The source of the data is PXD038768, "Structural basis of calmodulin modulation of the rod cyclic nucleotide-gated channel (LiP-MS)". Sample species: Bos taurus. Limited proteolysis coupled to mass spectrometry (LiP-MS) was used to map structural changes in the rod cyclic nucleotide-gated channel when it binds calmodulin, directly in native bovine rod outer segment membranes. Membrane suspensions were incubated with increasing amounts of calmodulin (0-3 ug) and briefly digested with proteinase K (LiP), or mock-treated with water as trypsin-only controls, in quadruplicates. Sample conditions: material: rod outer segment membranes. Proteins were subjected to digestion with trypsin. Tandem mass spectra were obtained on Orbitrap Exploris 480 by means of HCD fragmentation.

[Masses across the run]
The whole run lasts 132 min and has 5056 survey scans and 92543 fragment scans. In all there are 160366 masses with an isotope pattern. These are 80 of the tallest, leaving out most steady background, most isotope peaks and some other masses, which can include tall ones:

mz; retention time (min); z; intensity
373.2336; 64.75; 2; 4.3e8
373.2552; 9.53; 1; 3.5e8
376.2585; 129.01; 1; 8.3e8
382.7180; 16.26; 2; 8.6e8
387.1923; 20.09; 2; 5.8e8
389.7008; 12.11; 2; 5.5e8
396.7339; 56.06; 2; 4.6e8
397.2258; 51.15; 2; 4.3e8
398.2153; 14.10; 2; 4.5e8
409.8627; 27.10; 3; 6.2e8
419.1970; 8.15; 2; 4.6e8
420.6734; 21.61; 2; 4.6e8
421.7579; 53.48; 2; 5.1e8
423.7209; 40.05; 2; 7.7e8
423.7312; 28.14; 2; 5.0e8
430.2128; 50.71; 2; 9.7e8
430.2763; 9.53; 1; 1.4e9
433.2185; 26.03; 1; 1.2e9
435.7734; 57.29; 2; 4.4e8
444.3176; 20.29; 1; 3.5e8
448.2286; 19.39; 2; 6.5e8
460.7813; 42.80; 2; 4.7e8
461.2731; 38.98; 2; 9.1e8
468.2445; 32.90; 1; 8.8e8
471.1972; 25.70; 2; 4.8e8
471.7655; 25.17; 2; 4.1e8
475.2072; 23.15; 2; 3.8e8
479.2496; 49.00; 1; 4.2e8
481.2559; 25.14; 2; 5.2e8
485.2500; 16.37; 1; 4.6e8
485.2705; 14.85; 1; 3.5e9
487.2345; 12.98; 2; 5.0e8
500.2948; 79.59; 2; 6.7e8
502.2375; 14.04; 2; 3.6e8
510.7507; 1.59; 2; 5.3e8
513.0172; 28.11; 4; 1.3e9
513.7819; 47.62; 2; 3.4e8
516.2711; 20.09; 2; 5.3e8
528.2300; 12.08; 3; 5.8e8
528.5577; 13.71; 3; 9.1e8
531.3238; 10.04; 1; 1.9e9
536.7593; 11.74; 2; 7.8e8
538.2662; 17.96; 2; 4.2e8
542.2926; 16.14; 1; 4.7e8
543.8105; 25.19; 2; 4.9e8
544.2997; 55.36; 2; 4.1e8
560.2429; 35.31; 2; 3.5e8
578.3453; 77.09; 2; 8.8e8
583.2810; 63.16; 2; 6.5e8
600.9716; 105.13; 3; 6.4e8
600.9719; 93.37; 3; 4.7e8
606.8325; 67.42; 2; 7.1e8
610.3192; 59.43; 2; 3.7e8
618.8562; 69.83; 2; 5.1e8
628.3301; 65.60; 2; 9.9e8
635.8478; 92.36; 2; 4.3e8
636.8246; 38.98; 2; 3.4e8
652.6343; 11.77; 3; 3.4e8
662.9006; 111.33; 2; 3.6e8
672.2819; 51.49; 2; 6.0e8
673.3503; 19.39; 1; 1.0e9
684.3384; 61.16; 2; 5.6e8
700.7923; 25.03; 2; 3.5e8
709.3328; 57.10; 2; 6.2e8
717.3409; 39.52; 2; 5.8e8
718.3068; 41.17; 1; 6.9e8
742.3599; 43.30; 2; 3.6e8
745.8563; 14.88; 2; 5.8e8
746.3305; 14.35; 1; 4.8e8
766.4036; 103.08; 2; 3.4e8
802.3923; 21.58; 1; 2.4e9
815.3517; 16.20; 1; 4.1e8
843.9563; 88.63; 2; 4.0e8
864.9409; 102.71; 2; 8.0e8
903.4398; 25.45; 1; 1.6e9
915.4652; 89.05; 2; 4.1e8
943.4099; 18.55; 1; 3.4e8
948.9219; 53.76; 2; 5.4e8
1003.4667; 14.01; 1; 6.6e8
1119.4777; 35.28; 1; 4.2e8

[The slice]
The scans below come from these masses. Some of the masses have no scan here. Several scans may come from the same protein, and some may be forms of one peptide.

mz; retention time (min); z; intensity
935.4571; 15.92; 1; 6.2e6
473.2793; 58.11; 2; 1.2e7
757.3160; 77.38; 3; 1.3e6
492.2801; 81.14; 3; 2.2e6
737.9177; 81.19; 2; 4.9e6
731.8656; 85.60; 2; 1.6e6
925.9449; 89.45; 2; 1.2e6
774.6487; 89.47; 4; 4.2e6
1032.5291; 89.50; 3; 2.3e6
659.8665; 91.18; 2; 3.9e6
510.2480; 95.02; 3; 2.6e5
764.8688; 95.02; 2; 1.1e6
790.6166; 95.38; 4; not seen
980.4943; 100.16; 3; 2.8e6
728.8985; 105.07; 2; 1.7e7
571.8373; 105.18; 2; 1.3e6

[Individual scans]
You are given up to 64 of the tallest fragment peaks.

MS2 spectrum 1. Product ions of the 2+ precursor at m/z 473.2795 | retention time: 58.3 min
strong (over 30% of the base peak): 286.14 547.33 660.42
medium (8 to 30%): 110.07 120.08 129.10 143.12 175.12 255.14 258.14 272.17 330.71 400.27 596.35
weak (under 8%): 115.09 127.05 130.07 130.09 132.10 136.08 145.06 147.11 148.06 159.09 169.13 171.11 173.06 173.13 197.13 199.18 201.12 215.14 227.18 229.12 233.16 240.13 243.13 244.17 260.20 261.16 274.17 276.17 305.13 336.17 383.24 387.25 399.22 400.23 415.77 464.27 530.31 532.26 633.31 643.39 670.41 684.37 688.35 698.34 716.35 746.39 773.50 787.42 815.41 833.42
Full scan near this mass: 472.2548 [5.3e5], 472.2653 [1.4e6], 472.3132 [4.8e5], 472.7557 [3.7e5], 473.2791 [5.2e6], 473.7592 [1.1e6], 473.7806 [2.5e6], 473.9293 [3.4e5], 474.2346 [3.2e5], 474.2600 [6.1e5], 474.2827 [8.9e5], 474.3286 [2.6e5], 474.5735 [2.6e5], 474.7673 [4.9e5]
Fragment annotation:
ion	m/z
immonium F	120.08
internal GI-CO	143.12
a2+	145.06
internal GI	171.11
b2+	173.06
y1+	175.12
internal IL-CO	199.18
internal IL	227.18
internal LF-CO	233.16
y2-NH3+	255.14
a3+	258.14
internal LF	261.16
y2+	272.17
y4++	274.17
internal FK	276.17
b3+	286.14
y5++	330.71
y3-NH3+	383.24
y6++	387.25
b4+	399.22
y3+	400.27
y7++	415.77
precursor-H2O++	464.27
y4-NH3+	530.31
y4+	547.33
y5-NH3+	643.39
y5+	660.42
y6+	773.50
Sequences that fit:
- DGILFKPR | 0.99

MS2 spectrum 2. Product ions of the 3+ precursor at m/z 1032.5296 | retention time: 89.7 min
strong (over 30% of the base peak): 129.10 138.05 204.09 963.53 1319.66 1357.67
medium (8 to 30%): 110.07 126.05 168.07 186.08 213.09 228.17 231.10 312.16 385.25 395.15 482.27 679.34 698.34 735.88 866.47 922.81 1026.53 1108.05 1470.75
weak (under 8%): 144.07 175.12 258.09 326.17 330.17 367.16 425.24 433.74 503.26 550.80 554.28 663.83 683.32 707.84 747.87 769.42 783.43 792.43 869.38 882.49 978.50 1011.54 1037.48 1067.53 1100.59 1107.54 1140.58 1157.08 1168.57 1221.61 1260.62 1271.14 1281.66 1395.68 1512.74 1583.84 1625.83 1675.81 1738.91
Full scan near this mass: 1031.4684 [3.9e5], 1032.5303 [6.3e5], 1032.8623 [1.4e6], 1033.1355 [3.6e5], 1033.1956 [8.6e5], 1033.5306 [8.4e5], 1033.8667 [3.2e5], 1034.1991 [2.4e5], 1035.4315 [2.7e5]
Fragment annotation:
ion	m/z
immonium H	110.07
y1+	175.12
b2-H2O+	213.09
internal VK	228.17
b2+	231.10
internal PC[Carbamidomethyl]	258.09
b3-H2O+	312.16
internal PVE	326.17
b3+	330.17
y3+	385.25
internal PC[Carbamidomethyl]H	395.15
internal PVEV	425.24
y8++	433.74
y9++	482.27
y10++	550.80
internal PVEVE	554.28
b12++	663.83
y12++	679.34
internal PVEVEE	683.32
b13-H2O++	698.34
y13++	735.88
b14-H2O++	747.87
y7+	769.42
b7+	783.43
y14++	792.43
y8+	866.47
b8+	882.49
y25+++	922.81
y9+	963.53
y18++	978.50
b9+	1011.54
precursor-H2O+++	1026.53
y10+	1100.59
y20++	1107.54
y20++ iso1	1108.05
b10+	1140.58
y21++	1157.08
y22++	1221.61
y11+	1260.62
y23++	1271.14
y24++	1319.66
y12+	1357.67
y13+	1470.75
b14+	1512.74
y14+	1583.84
b15+	1625.83
b16+	1738.91
Sequences that fit:
- ETVKPVEVEEGESVILPC[Carbamidomethyl]HPPPSAEPLR | 0.99

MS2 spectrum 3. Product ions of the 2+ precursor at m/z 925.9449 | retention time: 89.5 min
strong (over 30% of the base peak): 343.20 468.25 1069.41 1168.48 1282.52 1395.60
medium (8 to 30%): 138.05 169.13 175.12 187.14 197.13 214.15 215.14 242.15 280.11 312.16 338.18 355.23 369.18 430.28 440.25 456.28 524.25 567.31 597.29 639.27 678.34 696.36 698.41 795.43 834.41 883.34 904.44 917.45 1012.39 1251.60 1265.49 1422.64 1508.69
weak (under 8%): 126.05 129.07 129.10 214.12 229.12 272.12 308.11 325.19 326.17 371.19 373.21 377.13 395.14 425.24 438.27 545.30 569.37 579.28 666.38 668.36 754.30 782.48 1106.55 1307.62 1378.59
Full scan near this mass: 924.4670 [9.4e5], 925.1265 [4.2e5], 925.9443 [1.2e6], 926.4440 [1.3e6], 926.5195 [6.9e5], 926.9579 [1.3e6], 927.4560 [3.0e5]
Fragment annotation:
ion	m/z
y1+	175.12
a2+	187.14
b2-H2O+	197.13
internal NV	214.12
internal LQ-CO	214.15
b2+	215.14
internal LQ	242.15
b3-H2O+	325.19
b3-NH3+	326.17
y2+	338.18
b3+	343.20
internal LQL	355.23
b4-H2O+	438.27
b4+	456.28
y4+	524.25
b5+	569.37
y5+	639.27
b6-NH3+	666.38
y6+	754.30
b7+	782.48
y7+	883.34
y8+	1012.39
y9+	1069.41
y10+	1168.48
y11-NH3+	1265.49
y11+	1282.52
y12+	1395.60
y13+	1508.69
Sequences that fit:
- TLQLLNVGEEDDGEYR | 0.99

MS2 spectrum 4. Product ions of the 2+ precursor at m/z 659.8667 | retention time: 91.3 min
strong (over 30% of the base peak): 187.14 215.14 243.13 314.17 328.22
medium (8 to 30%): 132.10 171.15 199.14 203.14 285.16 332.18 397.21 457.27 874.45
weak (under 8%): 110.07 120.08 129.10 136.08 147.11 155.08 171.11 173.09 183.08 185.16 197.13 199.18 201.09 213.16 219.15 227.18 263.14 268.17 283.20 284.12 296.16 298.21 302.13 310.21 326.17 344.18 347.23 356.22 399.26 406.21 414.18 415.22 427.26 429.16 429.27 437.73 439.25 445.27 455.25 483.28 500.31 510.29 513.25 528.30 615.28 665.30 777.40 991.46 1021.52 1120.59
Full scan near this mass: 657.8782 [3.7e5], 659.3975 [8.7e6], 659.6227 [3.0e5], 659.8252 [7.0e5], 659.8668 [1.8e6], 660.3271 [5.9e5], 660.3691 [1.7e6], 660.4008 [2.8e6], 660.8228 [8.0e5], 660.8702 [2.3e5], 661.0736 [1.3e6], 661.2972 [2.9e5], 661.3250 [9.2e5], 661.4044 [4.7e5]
Fragment annotation:
ion	m/z
immonium F	120.08
y1-H2O+	129.10
y1+	147.11
a2+	171.15
b2+	199.14
b3+	298.21
y3+	347.23
y4-NH3+	429.27
y8++	437.73
y7+	777.40
y8+	874.45
y9+	1021.52
y10+	1120.59
Sequences that fit:
- VVVFPTDDVSLK | 0.99

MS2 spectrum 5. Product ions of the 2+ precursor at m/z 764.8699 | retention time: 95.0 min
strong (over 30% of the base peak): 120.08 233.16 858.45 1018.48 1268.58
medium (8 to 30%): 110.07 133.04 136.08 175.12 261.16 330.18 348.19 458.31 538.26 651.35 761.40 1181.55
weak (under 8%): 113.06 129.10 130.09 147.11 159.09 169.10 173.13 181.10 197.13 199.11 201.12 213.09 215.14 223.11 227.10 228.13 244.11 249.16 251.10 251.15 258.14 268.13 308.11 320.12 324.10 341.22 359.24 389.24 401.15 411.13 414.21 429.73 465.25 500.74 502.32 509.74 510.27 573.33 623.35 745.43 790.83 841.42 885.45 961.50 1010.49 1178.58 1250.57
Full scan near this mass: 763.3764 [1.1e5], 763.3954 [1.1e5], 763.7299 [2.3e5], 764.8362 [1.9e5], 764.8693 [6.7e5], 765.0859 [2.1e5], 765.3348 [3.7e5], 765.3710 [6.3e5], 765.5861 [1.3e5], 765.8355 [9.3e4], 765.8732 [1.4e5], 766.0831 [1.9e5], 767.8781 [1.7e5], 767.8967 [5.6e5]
Fragment annotation:
ion	m/z
immonium F	120.08
immonium C(cam)	133.04
immonium Y	136.08
internal LS-CO	173.13
y1+	175.12
internal LS	201.12
internal SY-CO	223.11
a2+	233.16
internal SY	251.10
b2+	261.16
internal YC[Carbamidomethyl]	324.10
b3-H2O+	330.18
b3+	348.19
y3+	359.24
internal PGMD	401.15
internal SYC[Carbamidomethyl]	411.13
y8++	429.73
y4+	458.31
y9-H2O++	500.74
y9++	509.74
y5+	573.33
y7+	761.40
y8-NH3+	841.42
y8+	858.45
y9+	1018.48
y10+	1181.55
y11-H2O+	1250.57
y11+	1268.58
Sequences that fit:
- FLSYC[Carbamidomethyl]PGMDVALR | 0.99

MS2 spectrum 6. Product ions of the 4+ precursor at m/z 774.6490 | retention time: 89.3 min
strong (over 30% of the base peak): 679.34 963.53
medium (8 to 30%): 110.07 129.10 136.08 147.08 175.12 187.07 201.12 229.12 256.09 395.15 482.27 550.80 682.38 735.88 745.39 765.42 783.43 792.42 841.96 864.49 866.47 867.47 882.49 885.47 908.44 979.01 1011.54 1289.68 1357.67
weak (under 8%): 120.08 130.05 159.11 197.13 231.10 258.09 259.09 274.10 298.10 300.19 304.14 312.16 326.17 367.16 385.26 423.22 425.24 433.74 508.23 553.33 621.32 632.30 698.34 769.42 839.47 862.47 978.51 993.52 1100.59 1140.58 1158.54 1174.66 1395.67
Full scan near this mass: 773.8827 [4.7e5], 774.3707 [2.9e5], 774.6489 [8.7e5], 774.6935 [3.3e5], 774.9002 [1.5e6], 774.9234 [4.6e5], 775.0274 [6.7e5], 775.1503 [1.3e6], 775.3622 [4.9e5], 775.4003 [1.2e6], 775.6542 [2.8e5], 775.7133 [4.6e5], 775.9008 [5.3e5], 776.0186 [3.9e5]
Same neutral mass as scan 2, in a different charge state and at about the same time. Shared peaks include that scan's y9++, y10+, y10++, y12+, y12++, y13++, y14++ and y18++.
Fragment annotation:
ion	m/z
immonium H	110.07
y1+	175.12
internal EG	187.07
internal PV	197.13
internal TV	201.12
internal VE	229.12
b2+	231.10
internal GES-H2O	256.09
internal PC[Carbamidomethyl]	258.09
internal EE	259.09
internal GES	274.10
internal SVI	300.19
b3-H2O+	312.16
internal PVE	326.17
y3+	385.26
internal PC[Carbamidomethyl]H	395.15
internal PVEV	425.24
y8++	433.74
y9++	482.27
internal LPC[Carbamidomethyl]H	508.23
y10++	550.80
y12++	679.34
b13-H2O++	698.34
y13++	735.88
b7-H2O+	765.42
y7+	769.42
b7+	783.43
y14++	792.42
y15++	841.96
b8-H2O+	864.49
y8+	866.47
b8+	882.49
y16++	885.47
y9+	963.53
y18++	978.51
y18++ iso1	979.01
b9-H2O+	993.52
b9+	1011.54
y10+	1100.59
b10+	1140.58
y12+	1357.67
b13-H2O+	1395.67
Sequences that fit:
- ETVKPVEVEEGESVILPC[Carbamidomethyl]HPPPSAEPLR | 0.99

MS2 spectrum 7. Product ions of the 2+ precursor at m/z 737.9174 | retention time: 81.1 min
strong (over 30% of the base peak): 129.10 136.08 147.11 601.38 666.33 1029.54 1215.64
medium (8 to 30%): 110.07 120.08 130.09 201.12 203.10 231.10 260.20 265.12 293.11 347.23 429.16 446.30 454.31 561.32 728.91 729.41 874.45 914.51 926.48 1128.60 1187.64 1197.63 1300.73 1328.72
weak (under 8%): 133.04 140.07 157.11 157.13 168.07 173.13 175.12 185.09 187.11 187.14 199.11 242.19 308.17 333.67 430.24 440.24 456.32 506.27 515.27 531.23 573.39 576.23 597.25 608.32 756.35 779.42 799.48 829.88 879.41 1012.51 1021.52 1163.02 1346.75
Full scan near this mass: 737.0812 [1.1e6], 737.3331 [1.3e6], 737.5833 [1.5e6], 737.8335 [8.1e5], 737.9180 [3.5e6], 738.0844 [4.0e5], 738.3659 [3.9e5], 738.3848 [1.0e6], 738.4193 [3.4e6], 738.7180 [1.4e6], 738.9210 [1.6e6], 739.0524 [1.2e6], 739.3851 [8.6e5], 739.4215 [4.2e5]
Against scan 4, this peptide measures about 156.10 Da heavier. Recurring here: that scan's y1+, y3+, y8+ and y9+. Shifted by that mass: that scan's b3+ to 454.31 (b4+ here).
Fragment annotation:
ion	m/z
immonium F	120.08
y1-H2O+	129.10
y1-NH3+	130.09
y1+	147.11
internal SL-CO	173.13
internal VS	187.11
internal PT	199.11
internal SL	201.12
y2-H2O+	242.19
y2+	260.20
y3+	347.23
internal PTDD	429.16
y4+	446.30
b4+	454.31
b9-H2O++	506.27
b9++	515.27
y5+	561.32
a5+	573.39
b5+	601.38
b11++	608.32
precursor-H2O++	728.91
precursor-NH3++	729.41
b7+	799.48
y8+	874.45
b8+	914.51
b9-NH3+	1012.51
y9+	1021.52
b9+	1029.54
b10+	1128.60
a11+	1187.64
b11-H2O+	1197.63
b11+	1215.64
y12-H2O+	1300.73
b12+	1328.72
Sequences that fit:
- RVVVFPTDDVSLK | 0.99
Probably mixed in: TEYEVDSEDRSGQYSC[Carbamidomethyl]IFLPEHAGR (4+, m/z 737.08): y1+ 175.12, b2+ 231.10, y4+ 440.24, y6+ 666.33, y7+ 779.42, y8+ 926.48

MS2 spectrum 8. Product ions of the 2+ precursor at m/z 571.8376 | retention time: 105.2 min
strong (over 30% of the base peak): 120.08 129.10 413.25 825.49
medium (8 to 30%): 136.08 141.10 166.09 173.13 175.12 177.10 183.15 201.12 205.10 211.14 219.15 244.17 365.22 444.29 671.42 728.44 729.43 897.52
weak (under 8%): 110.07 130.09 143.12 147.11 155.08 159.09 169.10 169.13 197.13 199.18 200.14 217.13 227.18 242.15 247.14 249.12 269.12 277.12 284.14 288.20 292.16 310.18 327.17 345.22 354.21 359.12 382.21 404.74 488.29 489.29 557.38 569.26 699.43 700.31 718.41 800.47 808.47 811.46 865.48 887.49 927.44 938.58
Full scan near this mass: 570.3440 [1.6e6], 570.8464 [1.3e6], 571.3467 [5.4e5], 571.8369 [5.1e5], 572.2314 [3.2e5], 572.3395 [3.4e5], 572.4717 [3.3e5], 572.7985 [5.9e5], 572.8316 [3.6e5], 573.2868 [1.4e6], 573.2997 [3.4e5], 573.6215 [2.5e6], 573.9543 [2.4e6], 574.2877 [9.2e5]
Fragment annotation:
ion	m/z
immonium F	120.08
internal PG	155.08
y1+	175.12
a2+	177.10
internal LP-CO	183.15
b2+	205.10
internal LP	211.14
internal PGN	269.12
y2+	288.20
y3+	345.22
internal LPGN	382.21
y8-NH3++	404.74
y8++	413.25
y4+	444.29
y5+	557.38
y6+	671.42
y7+	728.44
y8-NH3+	808.47
y8+	825.49
y9+	938.58
Sequences that fit:
- GFLPGNLVGIR | 0.99

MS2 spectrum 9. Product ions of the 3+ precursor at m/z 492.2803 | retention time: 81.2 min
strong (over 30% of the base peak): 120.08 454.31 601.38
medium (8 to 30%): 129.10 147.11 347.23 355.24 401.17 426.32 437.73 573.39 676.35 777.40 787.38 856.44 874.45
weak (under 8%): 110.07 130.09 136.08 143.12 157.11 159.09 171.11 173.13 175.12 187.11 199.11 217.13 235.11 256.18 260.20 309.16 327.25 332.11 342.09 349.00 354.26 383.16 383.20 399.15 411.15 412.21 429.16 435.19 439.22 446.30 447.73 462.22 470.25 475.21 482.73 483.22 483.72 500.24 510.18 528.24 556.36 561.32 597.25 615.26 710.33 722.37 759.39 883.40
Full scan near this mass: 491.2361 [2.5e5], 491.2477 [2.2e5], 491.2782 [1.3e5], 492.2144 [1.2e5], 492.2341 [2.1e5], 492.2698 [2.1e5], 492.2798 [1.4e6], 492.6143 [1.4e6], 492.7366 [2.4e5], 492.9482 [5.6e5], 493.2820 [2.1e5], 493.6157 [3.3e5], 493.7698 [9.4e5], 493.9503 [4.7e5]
Same neutral mass as scan 7, in a different charge state and at about the same time. Shared peaks include that scan's b4+, b5+, y1+, y2+, y3+, y4+, y5+ and y8+.
Fragment annotation:
ion	m/z
b2-NH3++	120.08
y1-H2O+	129.10
y1-NH3+	130.09
y1+	147.11
internal PT-CO	171.11
internal VS	187.11
internal PT	199.11
b2+	256.18
y2+	260.20
a3+	327.25
internal TDD	332.11
y3+	347.23
b3+	355.24
a4+	426.32
internal PTDD	429.16
y8++	437.73
y4+	446.30
b4+	454.31
y5+	561.32
a5+	573.39
b5+	601.38
internal PTDDVS	615.26
y6+	676.35
y7-H2O+	759.39
y7+	777.40
y8-H2O+	856.44
y8+	874.45
Sequences that fit:
- RVVVFPTDDVSLK | 0.99

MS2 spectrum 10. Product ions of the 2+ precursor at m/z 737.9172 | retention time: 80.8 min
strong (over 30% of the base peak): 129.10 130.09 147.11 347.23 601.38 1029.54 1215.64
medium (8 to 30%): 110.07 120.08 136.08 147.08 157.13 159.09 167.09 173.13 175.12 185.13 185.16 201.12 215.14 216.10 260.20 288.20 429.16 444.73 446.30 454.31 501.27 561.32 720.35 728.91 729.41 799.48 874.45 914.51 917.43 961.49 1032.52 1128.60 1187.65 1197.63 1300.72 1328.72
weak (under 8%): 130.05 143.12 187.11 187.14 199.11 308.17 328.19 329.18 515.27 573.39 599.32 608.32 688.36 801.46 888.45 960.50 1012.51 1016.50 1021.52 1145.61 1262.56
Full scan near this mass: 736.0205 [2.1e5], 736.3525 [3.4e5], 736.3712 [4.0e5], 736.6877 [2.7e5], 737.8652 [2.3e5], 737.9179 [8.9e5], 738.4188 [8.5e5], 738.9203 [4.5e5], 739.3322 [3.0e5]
The same precursor as scan 7 and at about the same time. The peaks in common include scan 7's b12+, y1+, y2+, y3+, y4+, y5+, y8+ and y9+.
Fragment annotation:
ion	m/z
immonium F	120.08
y1-H2O+	129.10
y1-NH3+	130.09
y1+	147.11
internal SL-CO	173.13
internal VS	187.11
internal PT	199.11
internal SL	201.12
y2+	260.20
y3+	347.23
internal PTDD	429.16
y4+	446.30
b4+	454.31
b9++	515.27
y5+	561.32
a5+	573.39
b11-H2O++	599.32
b5+	601.38
b11++	608.32
precursor-H2O++	728.91
precursor-NH3++	729.41
b7+	799.48
y8+	874.45
b8+	914.51
b9-NH3+	1012.51
y9+	1021.52
b9+	1029.54
b10+	1128.60
a11+	1187.65
b11-H2O+	1197.63
b11+	1215.64
y12-H2O+	1300.72
b12+	1328.72
Sequences that fit:
- RVVVFPTDDVSLK | 0.99

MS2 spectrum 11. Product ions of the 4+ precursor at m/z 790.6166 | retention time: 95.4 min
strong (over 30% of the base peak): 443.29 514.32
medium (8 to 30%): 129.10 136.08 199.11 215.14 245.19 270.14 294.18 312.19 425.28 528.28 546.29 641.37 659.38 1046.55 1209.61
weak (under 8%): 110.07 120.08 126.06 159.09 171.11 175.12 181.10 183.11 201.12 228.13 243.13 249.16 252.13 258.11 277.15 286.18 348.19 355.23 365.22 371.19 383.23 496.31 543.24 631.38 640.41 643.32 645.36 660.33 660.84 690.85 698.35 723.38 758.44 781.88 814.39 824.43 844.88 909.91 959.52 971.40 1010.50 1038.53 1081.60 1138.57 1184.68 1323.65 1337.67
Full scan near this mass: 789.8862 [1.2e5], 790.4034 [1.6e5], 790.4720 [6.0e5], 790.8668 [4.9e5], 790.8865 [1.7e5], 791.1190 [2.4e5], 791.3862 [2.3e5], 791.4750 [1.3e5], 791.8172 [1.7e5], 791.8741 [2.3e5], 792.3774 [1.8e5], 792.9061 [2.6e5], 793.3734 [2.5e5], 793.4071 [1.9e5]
Fragment annotation:
ion	m/z
y1-H2O+	129.10
immonium Y	136.08
immonium W	159.09
b2+	228.13
y5+	723.38
y6+	824.43
y13++	844.88
b15-H2O++	909.91
y7+	1010.50
y8+	1138.57
y10+	1323.65
Sequences that fit:
- LNWDDRTVNDLEDSYGQQWTYEQRK | 0.90

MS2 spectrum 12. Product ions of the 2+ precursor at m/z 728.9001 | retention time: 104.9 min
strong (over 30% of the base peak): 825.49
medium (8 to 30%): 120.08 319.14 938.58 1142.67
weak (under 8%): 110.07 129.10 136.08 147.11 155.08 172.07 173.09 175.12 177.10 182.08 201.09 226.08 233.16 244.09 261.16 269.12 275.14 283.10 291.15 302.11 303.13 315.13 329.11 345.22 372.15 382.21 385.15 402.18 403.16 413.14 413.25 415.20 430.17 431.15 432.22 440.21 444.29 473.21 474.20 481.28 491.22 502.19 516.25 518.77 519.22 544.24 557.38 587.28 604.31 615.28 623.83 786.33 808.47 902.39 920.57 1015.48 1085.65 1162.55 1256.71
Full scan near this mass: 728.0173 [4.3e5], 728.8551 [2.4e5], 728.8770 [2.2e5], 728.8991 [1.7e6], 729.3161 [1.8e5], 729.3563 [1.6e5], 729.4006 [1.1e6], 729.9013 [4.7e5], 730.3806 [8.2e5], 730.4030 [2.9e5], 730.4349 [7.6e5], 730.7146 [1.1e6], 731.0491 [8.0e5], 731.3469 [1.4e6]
Against scan 8, this peptide measures about 314.12 Da heavier. The peaks in common include scan 8's y1+, y3+, y4+, y5+, y8+, y8++ and y9+. Shifted by that mass: that scan's b2+ to 519.22 (b5+ here).
Fragment annotation:
ion	m/z
immonium F	120.08
internal PG	155.08
internal NG	172.07
a2+	173.09
y1+	175.12
b2+	201.09
internal EN-H2O	226.08
internal FL-CO	233.16
internal EN	244.09
internal FL	261.16
internal PGN	269.12
b3+	315.13
internal NGF	319.14
y3+	345.22
b4+	372.15
internal LPGN	382.21
y8++	413.25
internal NGFL	432.22
y4+	444.29
internal PGNLV	481.28
a5+	491.22
b5-NH3+	502.19
b5+	519.22
y5+	557.38
b6-NH3+	615.28
y8-NH3+	808.47
y8+	825.49
y9+	938.58
y10+	1085.65
y11+	1142.67
y12+	1256.71
Sequences that fit:
- AENGFLPGNLVGIR | 0.99

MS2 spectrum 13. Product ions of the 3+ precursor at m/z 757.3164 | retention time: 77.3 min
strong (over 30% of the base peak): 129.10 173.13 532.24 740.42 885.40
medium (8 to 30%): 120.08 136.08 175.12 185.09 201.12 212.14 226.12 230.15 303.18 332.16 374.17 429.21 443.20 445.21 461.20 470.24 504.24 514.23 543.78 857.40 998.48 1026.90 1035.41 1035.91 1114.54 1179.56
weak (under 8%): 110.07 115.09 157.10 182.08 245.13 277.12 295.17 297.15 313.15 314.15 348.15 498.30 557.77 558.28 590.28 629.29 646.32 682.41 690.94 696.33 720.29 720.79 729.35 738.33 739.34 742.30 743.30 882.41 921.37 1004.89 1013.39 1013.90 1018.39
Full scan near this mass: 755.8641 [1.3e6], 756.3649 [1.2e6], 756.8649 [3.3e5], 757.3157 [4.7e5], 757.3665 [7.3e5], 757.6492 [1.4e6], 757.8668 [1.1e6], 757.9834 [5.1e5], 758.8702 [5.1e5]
Fragment annotation:
ion	m/z
immonium Y	136.08
a2+	173.13
y1+	175.12
b2+	201.12
b3-H2O+	297.15
y2+	303.18
y5+	696.33
y6+	882.41
y16-NH3++	1026.90
y16++	1035.41
y16++ iso1	1035.91
Sequences that fit:
- TVNDLEDSYGQQWTYEQR with a calcium ion in place of two protons (+37.947 Da) (unlocalised) | 0.40

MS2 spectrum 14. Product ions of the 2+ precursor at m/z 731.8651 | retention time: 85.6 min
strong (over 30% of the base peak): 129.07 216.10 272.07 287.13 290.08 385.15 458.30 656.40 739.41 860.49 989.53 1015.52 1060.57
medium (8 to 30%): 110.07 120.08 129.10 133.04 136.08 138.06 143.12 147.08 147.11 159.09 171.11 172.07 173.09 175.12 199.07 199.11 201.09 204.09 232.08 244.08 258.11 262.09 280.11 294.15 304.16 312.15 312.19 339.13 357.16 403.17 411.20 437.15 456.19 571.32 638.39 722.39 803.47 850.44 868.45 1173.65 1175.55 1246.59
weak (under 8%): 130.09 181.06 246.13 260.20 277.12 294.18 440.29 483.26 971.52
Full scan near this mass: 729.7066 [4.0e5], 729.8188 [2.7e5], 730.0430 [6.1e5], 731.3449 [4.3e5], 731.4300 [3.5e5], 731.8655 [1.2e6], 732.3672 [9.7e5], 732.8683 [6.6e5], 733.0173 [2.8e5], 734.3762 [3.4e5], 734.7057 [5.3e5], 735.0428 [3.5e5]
Fragment annotation:
ion	m/z
immonium F	120.08
y1-H2O+	129.10
y1-NH3+	130.09
immonium C(cam)	133.04
y1+	147.11
internal PT-CO	171.11
internal AE-CO	173.09
internal PT	199.11
internal AE	201.09
internal AEG	258.11
y2+	260.20
a2+	262.09
b2-H2O+	272.07
b2+	290.08
internal PTI-H2O	294.18
internal PTI	312.19
b3-H2O+	385.15
b3+	403.17
y4-H2O+	440.29
b4-H2O+	456.19
y4+	458.30
y6-H2O+	638.39
y6+	656.40
y7+	803.47
y8+	860.49
y9-H2O+	971.52
y9+	989.53
y10+	1060.57
y11+	1173.65
Sequences that fit:
- EC[Carbamidomethyl]IAEGFPTPTIK | 0.99

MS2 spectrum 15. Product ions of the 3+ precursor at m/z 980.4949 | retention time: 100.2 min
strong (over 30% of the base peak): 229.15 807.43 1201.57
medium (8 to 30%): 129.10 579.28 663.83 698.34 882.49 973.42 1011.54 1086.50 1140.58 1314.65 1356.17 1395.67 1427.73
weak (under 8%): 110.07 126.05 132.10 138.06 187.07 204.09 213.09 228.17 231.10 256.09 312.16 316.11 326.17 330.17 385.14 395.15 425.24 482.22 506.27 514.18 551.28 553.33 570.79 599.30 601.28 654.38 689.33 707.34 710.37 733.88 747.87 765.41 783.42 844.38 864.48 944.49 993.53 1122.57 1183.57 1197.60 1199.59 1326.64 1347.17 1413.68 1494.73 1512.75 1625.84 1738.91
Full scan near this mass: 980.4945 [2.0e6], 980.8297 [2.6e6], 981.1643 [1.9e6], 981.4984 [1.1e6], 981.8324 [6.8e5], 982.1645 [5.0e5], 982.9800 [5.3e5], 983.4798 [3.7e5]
Compared with scan 6, the neutral mass is about 156.10 Da lighter. The peaks in common include scan 6's b2+, b7+, b8+, b9+ and b10+. Moved by the same mass: that scan's y3+ to 229.15 (y2+ here), y8+ to 710.37 (y7+ here), y9+ to 807.43 (y8+ here), y10+ to 944.49 (y9+ here), y12+ to 1201.57 (y11+ here).
Fragment annotation:
ion	m/z
immonium H	110.07
y1+	132.10
internal EG	187.07
b2-H2O+	213.09
internal VK	228.17
y2+	229.15
b2+	231.10
b3-H2O+	312.16
internal EEG	316.11
internal PVE	326.17
b3+	330.17
internal PC[Carbamidomethyl]H	395.15
internal PVEV	425.24
internal PPSAE	482.22
b9++	506.27
b10++	570.79
internal PPPSAE	579.28
b11++	599.30
y11++	601.28
b6+	654.38
b12++	663.83
b13-H2O++	698.34
b13++	707.34
y7+	710.37
b14-H2O++	747.87
b7-H2O+	765.41
b7+	783.42
y8+	807.43
b8-H2O+	864.48
b8+	882.49
y9+	944.49
b9-H2O+	993.53
b9+	1011.54
y10-H2O+	1086.50
b10-H2O+	1122.57
b10+	1140.58
y11-H2O+	1183.57
b11+	1197.60
y11+	1201.57
y12+	1314.65
b12+	1326.64
b25-H2O++	1347.17
b25++	1356.17
b13-H2O+	1395.67
b13+	1413.68
y13+	1427.73
b14-H2O+	1494.73
b14+	1512.75
b15+	1625.84
b16+	1738.91
Sequences that fit:
- ETVKPVEVEEGESVILPC[Carbamidomethyl]HPPPSAEPL | 0.99

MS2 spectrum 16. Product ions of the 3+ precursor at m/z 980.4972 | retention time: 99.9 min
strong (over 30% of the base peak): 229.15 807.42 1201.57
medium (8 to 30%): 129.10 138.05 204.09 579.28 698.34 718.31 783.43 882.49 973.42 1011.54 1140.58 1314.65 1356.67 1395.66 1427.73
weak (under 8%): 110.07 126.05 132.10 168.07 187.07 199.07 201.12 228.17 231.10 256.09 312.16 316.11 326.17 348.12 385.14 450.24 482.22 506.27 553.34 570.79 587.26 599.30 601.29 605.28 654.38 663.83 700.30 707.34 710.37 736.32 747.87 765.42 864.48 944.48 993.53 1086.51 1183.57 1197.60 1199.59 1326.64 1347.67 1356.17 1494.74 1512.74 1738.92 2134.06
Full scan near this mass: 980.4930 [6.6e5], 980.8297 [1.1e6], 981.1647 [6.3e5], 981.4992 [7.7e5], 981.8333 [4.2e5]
The same precursor as scan 15 and at about the same time. Shared peaks include that scan's y2+, y7+, y8+, y9+, y11+, y11++, y12+ and y13+.
Fragment annotation:
ion	m/z
immonium H	110.07
y1+	132.10
internal EG	187.07
internal TV	201.12
internal VK	228.17
y2+	229.15
b2+	231.10
b3-H2O+	312.16
internal EEG	316.11
internal PVE	326.17
internal PPPSA	450.24
internal PPSAE	482.22
b9++	506.27
b10++	570.79
internal PPPSAE	579.28
b11++	599.30
y11++	601.29
b6+	654.38
b12++	663.83
b13-H2O++	698.34
b13++	707.34
y7+	710.37
b14-H2O++	747.87
b7-H2O+	765.42
b7+	783.43
y8+	807.42
b8-H2O+	864.48
b8+	882.49
y9+	944.48
b9-H2O+	993.53
b9+	1011.54
y10-H2O+	1086.51
b10+	1140.58
b11+	1197.60
y11+	1201.57
y12+	1314.65
b12+	1326.64
b25++	1356.17
b25++ iso1	1356.67
b13-H2O+	1395.66
y13+	1427.73
b14-H2O+	1494.74
b14+	1512.74
b16+	1738.92
Sequences that fit:
- ETVKPVEVEEGESVILPC[Carbamidomethyl]HPPPSAEPL | 0.99

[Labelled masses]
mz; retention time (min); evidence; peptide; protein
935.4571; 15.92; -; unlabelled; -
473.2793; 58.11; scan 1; DGILFKPR; L1CAM
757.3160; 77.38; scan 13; TVNDLEDSYGQQWTYEQR with a calcium ion in place of two protons (+37.947 Da) (unlocalised) (only a guess); ATP1A3, if the peptide is right
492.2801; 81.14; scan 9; RVVVFPTDDVSLK; L1CAM
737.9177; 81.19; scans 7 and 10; RVVVFPTDDVSLK; L1CAM
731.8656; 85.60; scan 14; EC[Carbamidomethyl]IAEGFPTPTIK; L1CAM
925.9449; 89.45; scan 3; TLQLLNVGEEDDGEYR; L1CAM
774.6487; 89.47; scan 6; ETVKPVEVEEGESVILPC[Carbamidomethyl]HPPPSAEPLR; L1CAM
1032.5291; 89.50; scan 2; ETVKPVEVEEGESVILPC[Carbamidomethyl]HPPPSAEPLR; L1CAM
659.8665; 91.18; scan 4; VVVFPTDDVSLK; L1CAM
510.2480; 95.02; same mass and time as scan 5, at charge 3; FLSYC[Carbamidomethyl]PGMDVALR; ATP1A3
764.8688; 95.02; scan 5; FLSYC[Carbamidomethyl]PGMDVALR; ATP1A3
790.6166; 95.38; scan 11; LNWDDRTVNDLEDSYGQQWTYEQRK; ATP1A3
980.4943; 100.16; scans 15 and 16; ETVKPVEVEEGESVILPC[Carbamidomethyl]HPPPSAEPL; L1CAM
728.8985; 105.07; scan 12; AENGFLPGNLVGIR; ATP1A3
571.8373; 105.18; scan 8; GFLPGNLVGIR; ATP1A3

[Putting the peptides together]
- Scans 1, 2, 3, 4, 6, 7, 9, 10, 14, 15 and 16: 7 peptides of Neural cell adhesion molecule L1 (L1CAM, A0A3Q1MLS9). These scans cover residues 182-194, 210-217, 279-306, 401-413 and 434-449 of its 1391 residues.
- Scans 5, 8, 11 and 12: 4 peptides of Sodium/potassium-transporting ATPase subunit alpha (ATP1A3, A0A3Q1N346). These scans cover residues 865-903 and 958-970 of its 1014 residues. Scan 13 may belong here too.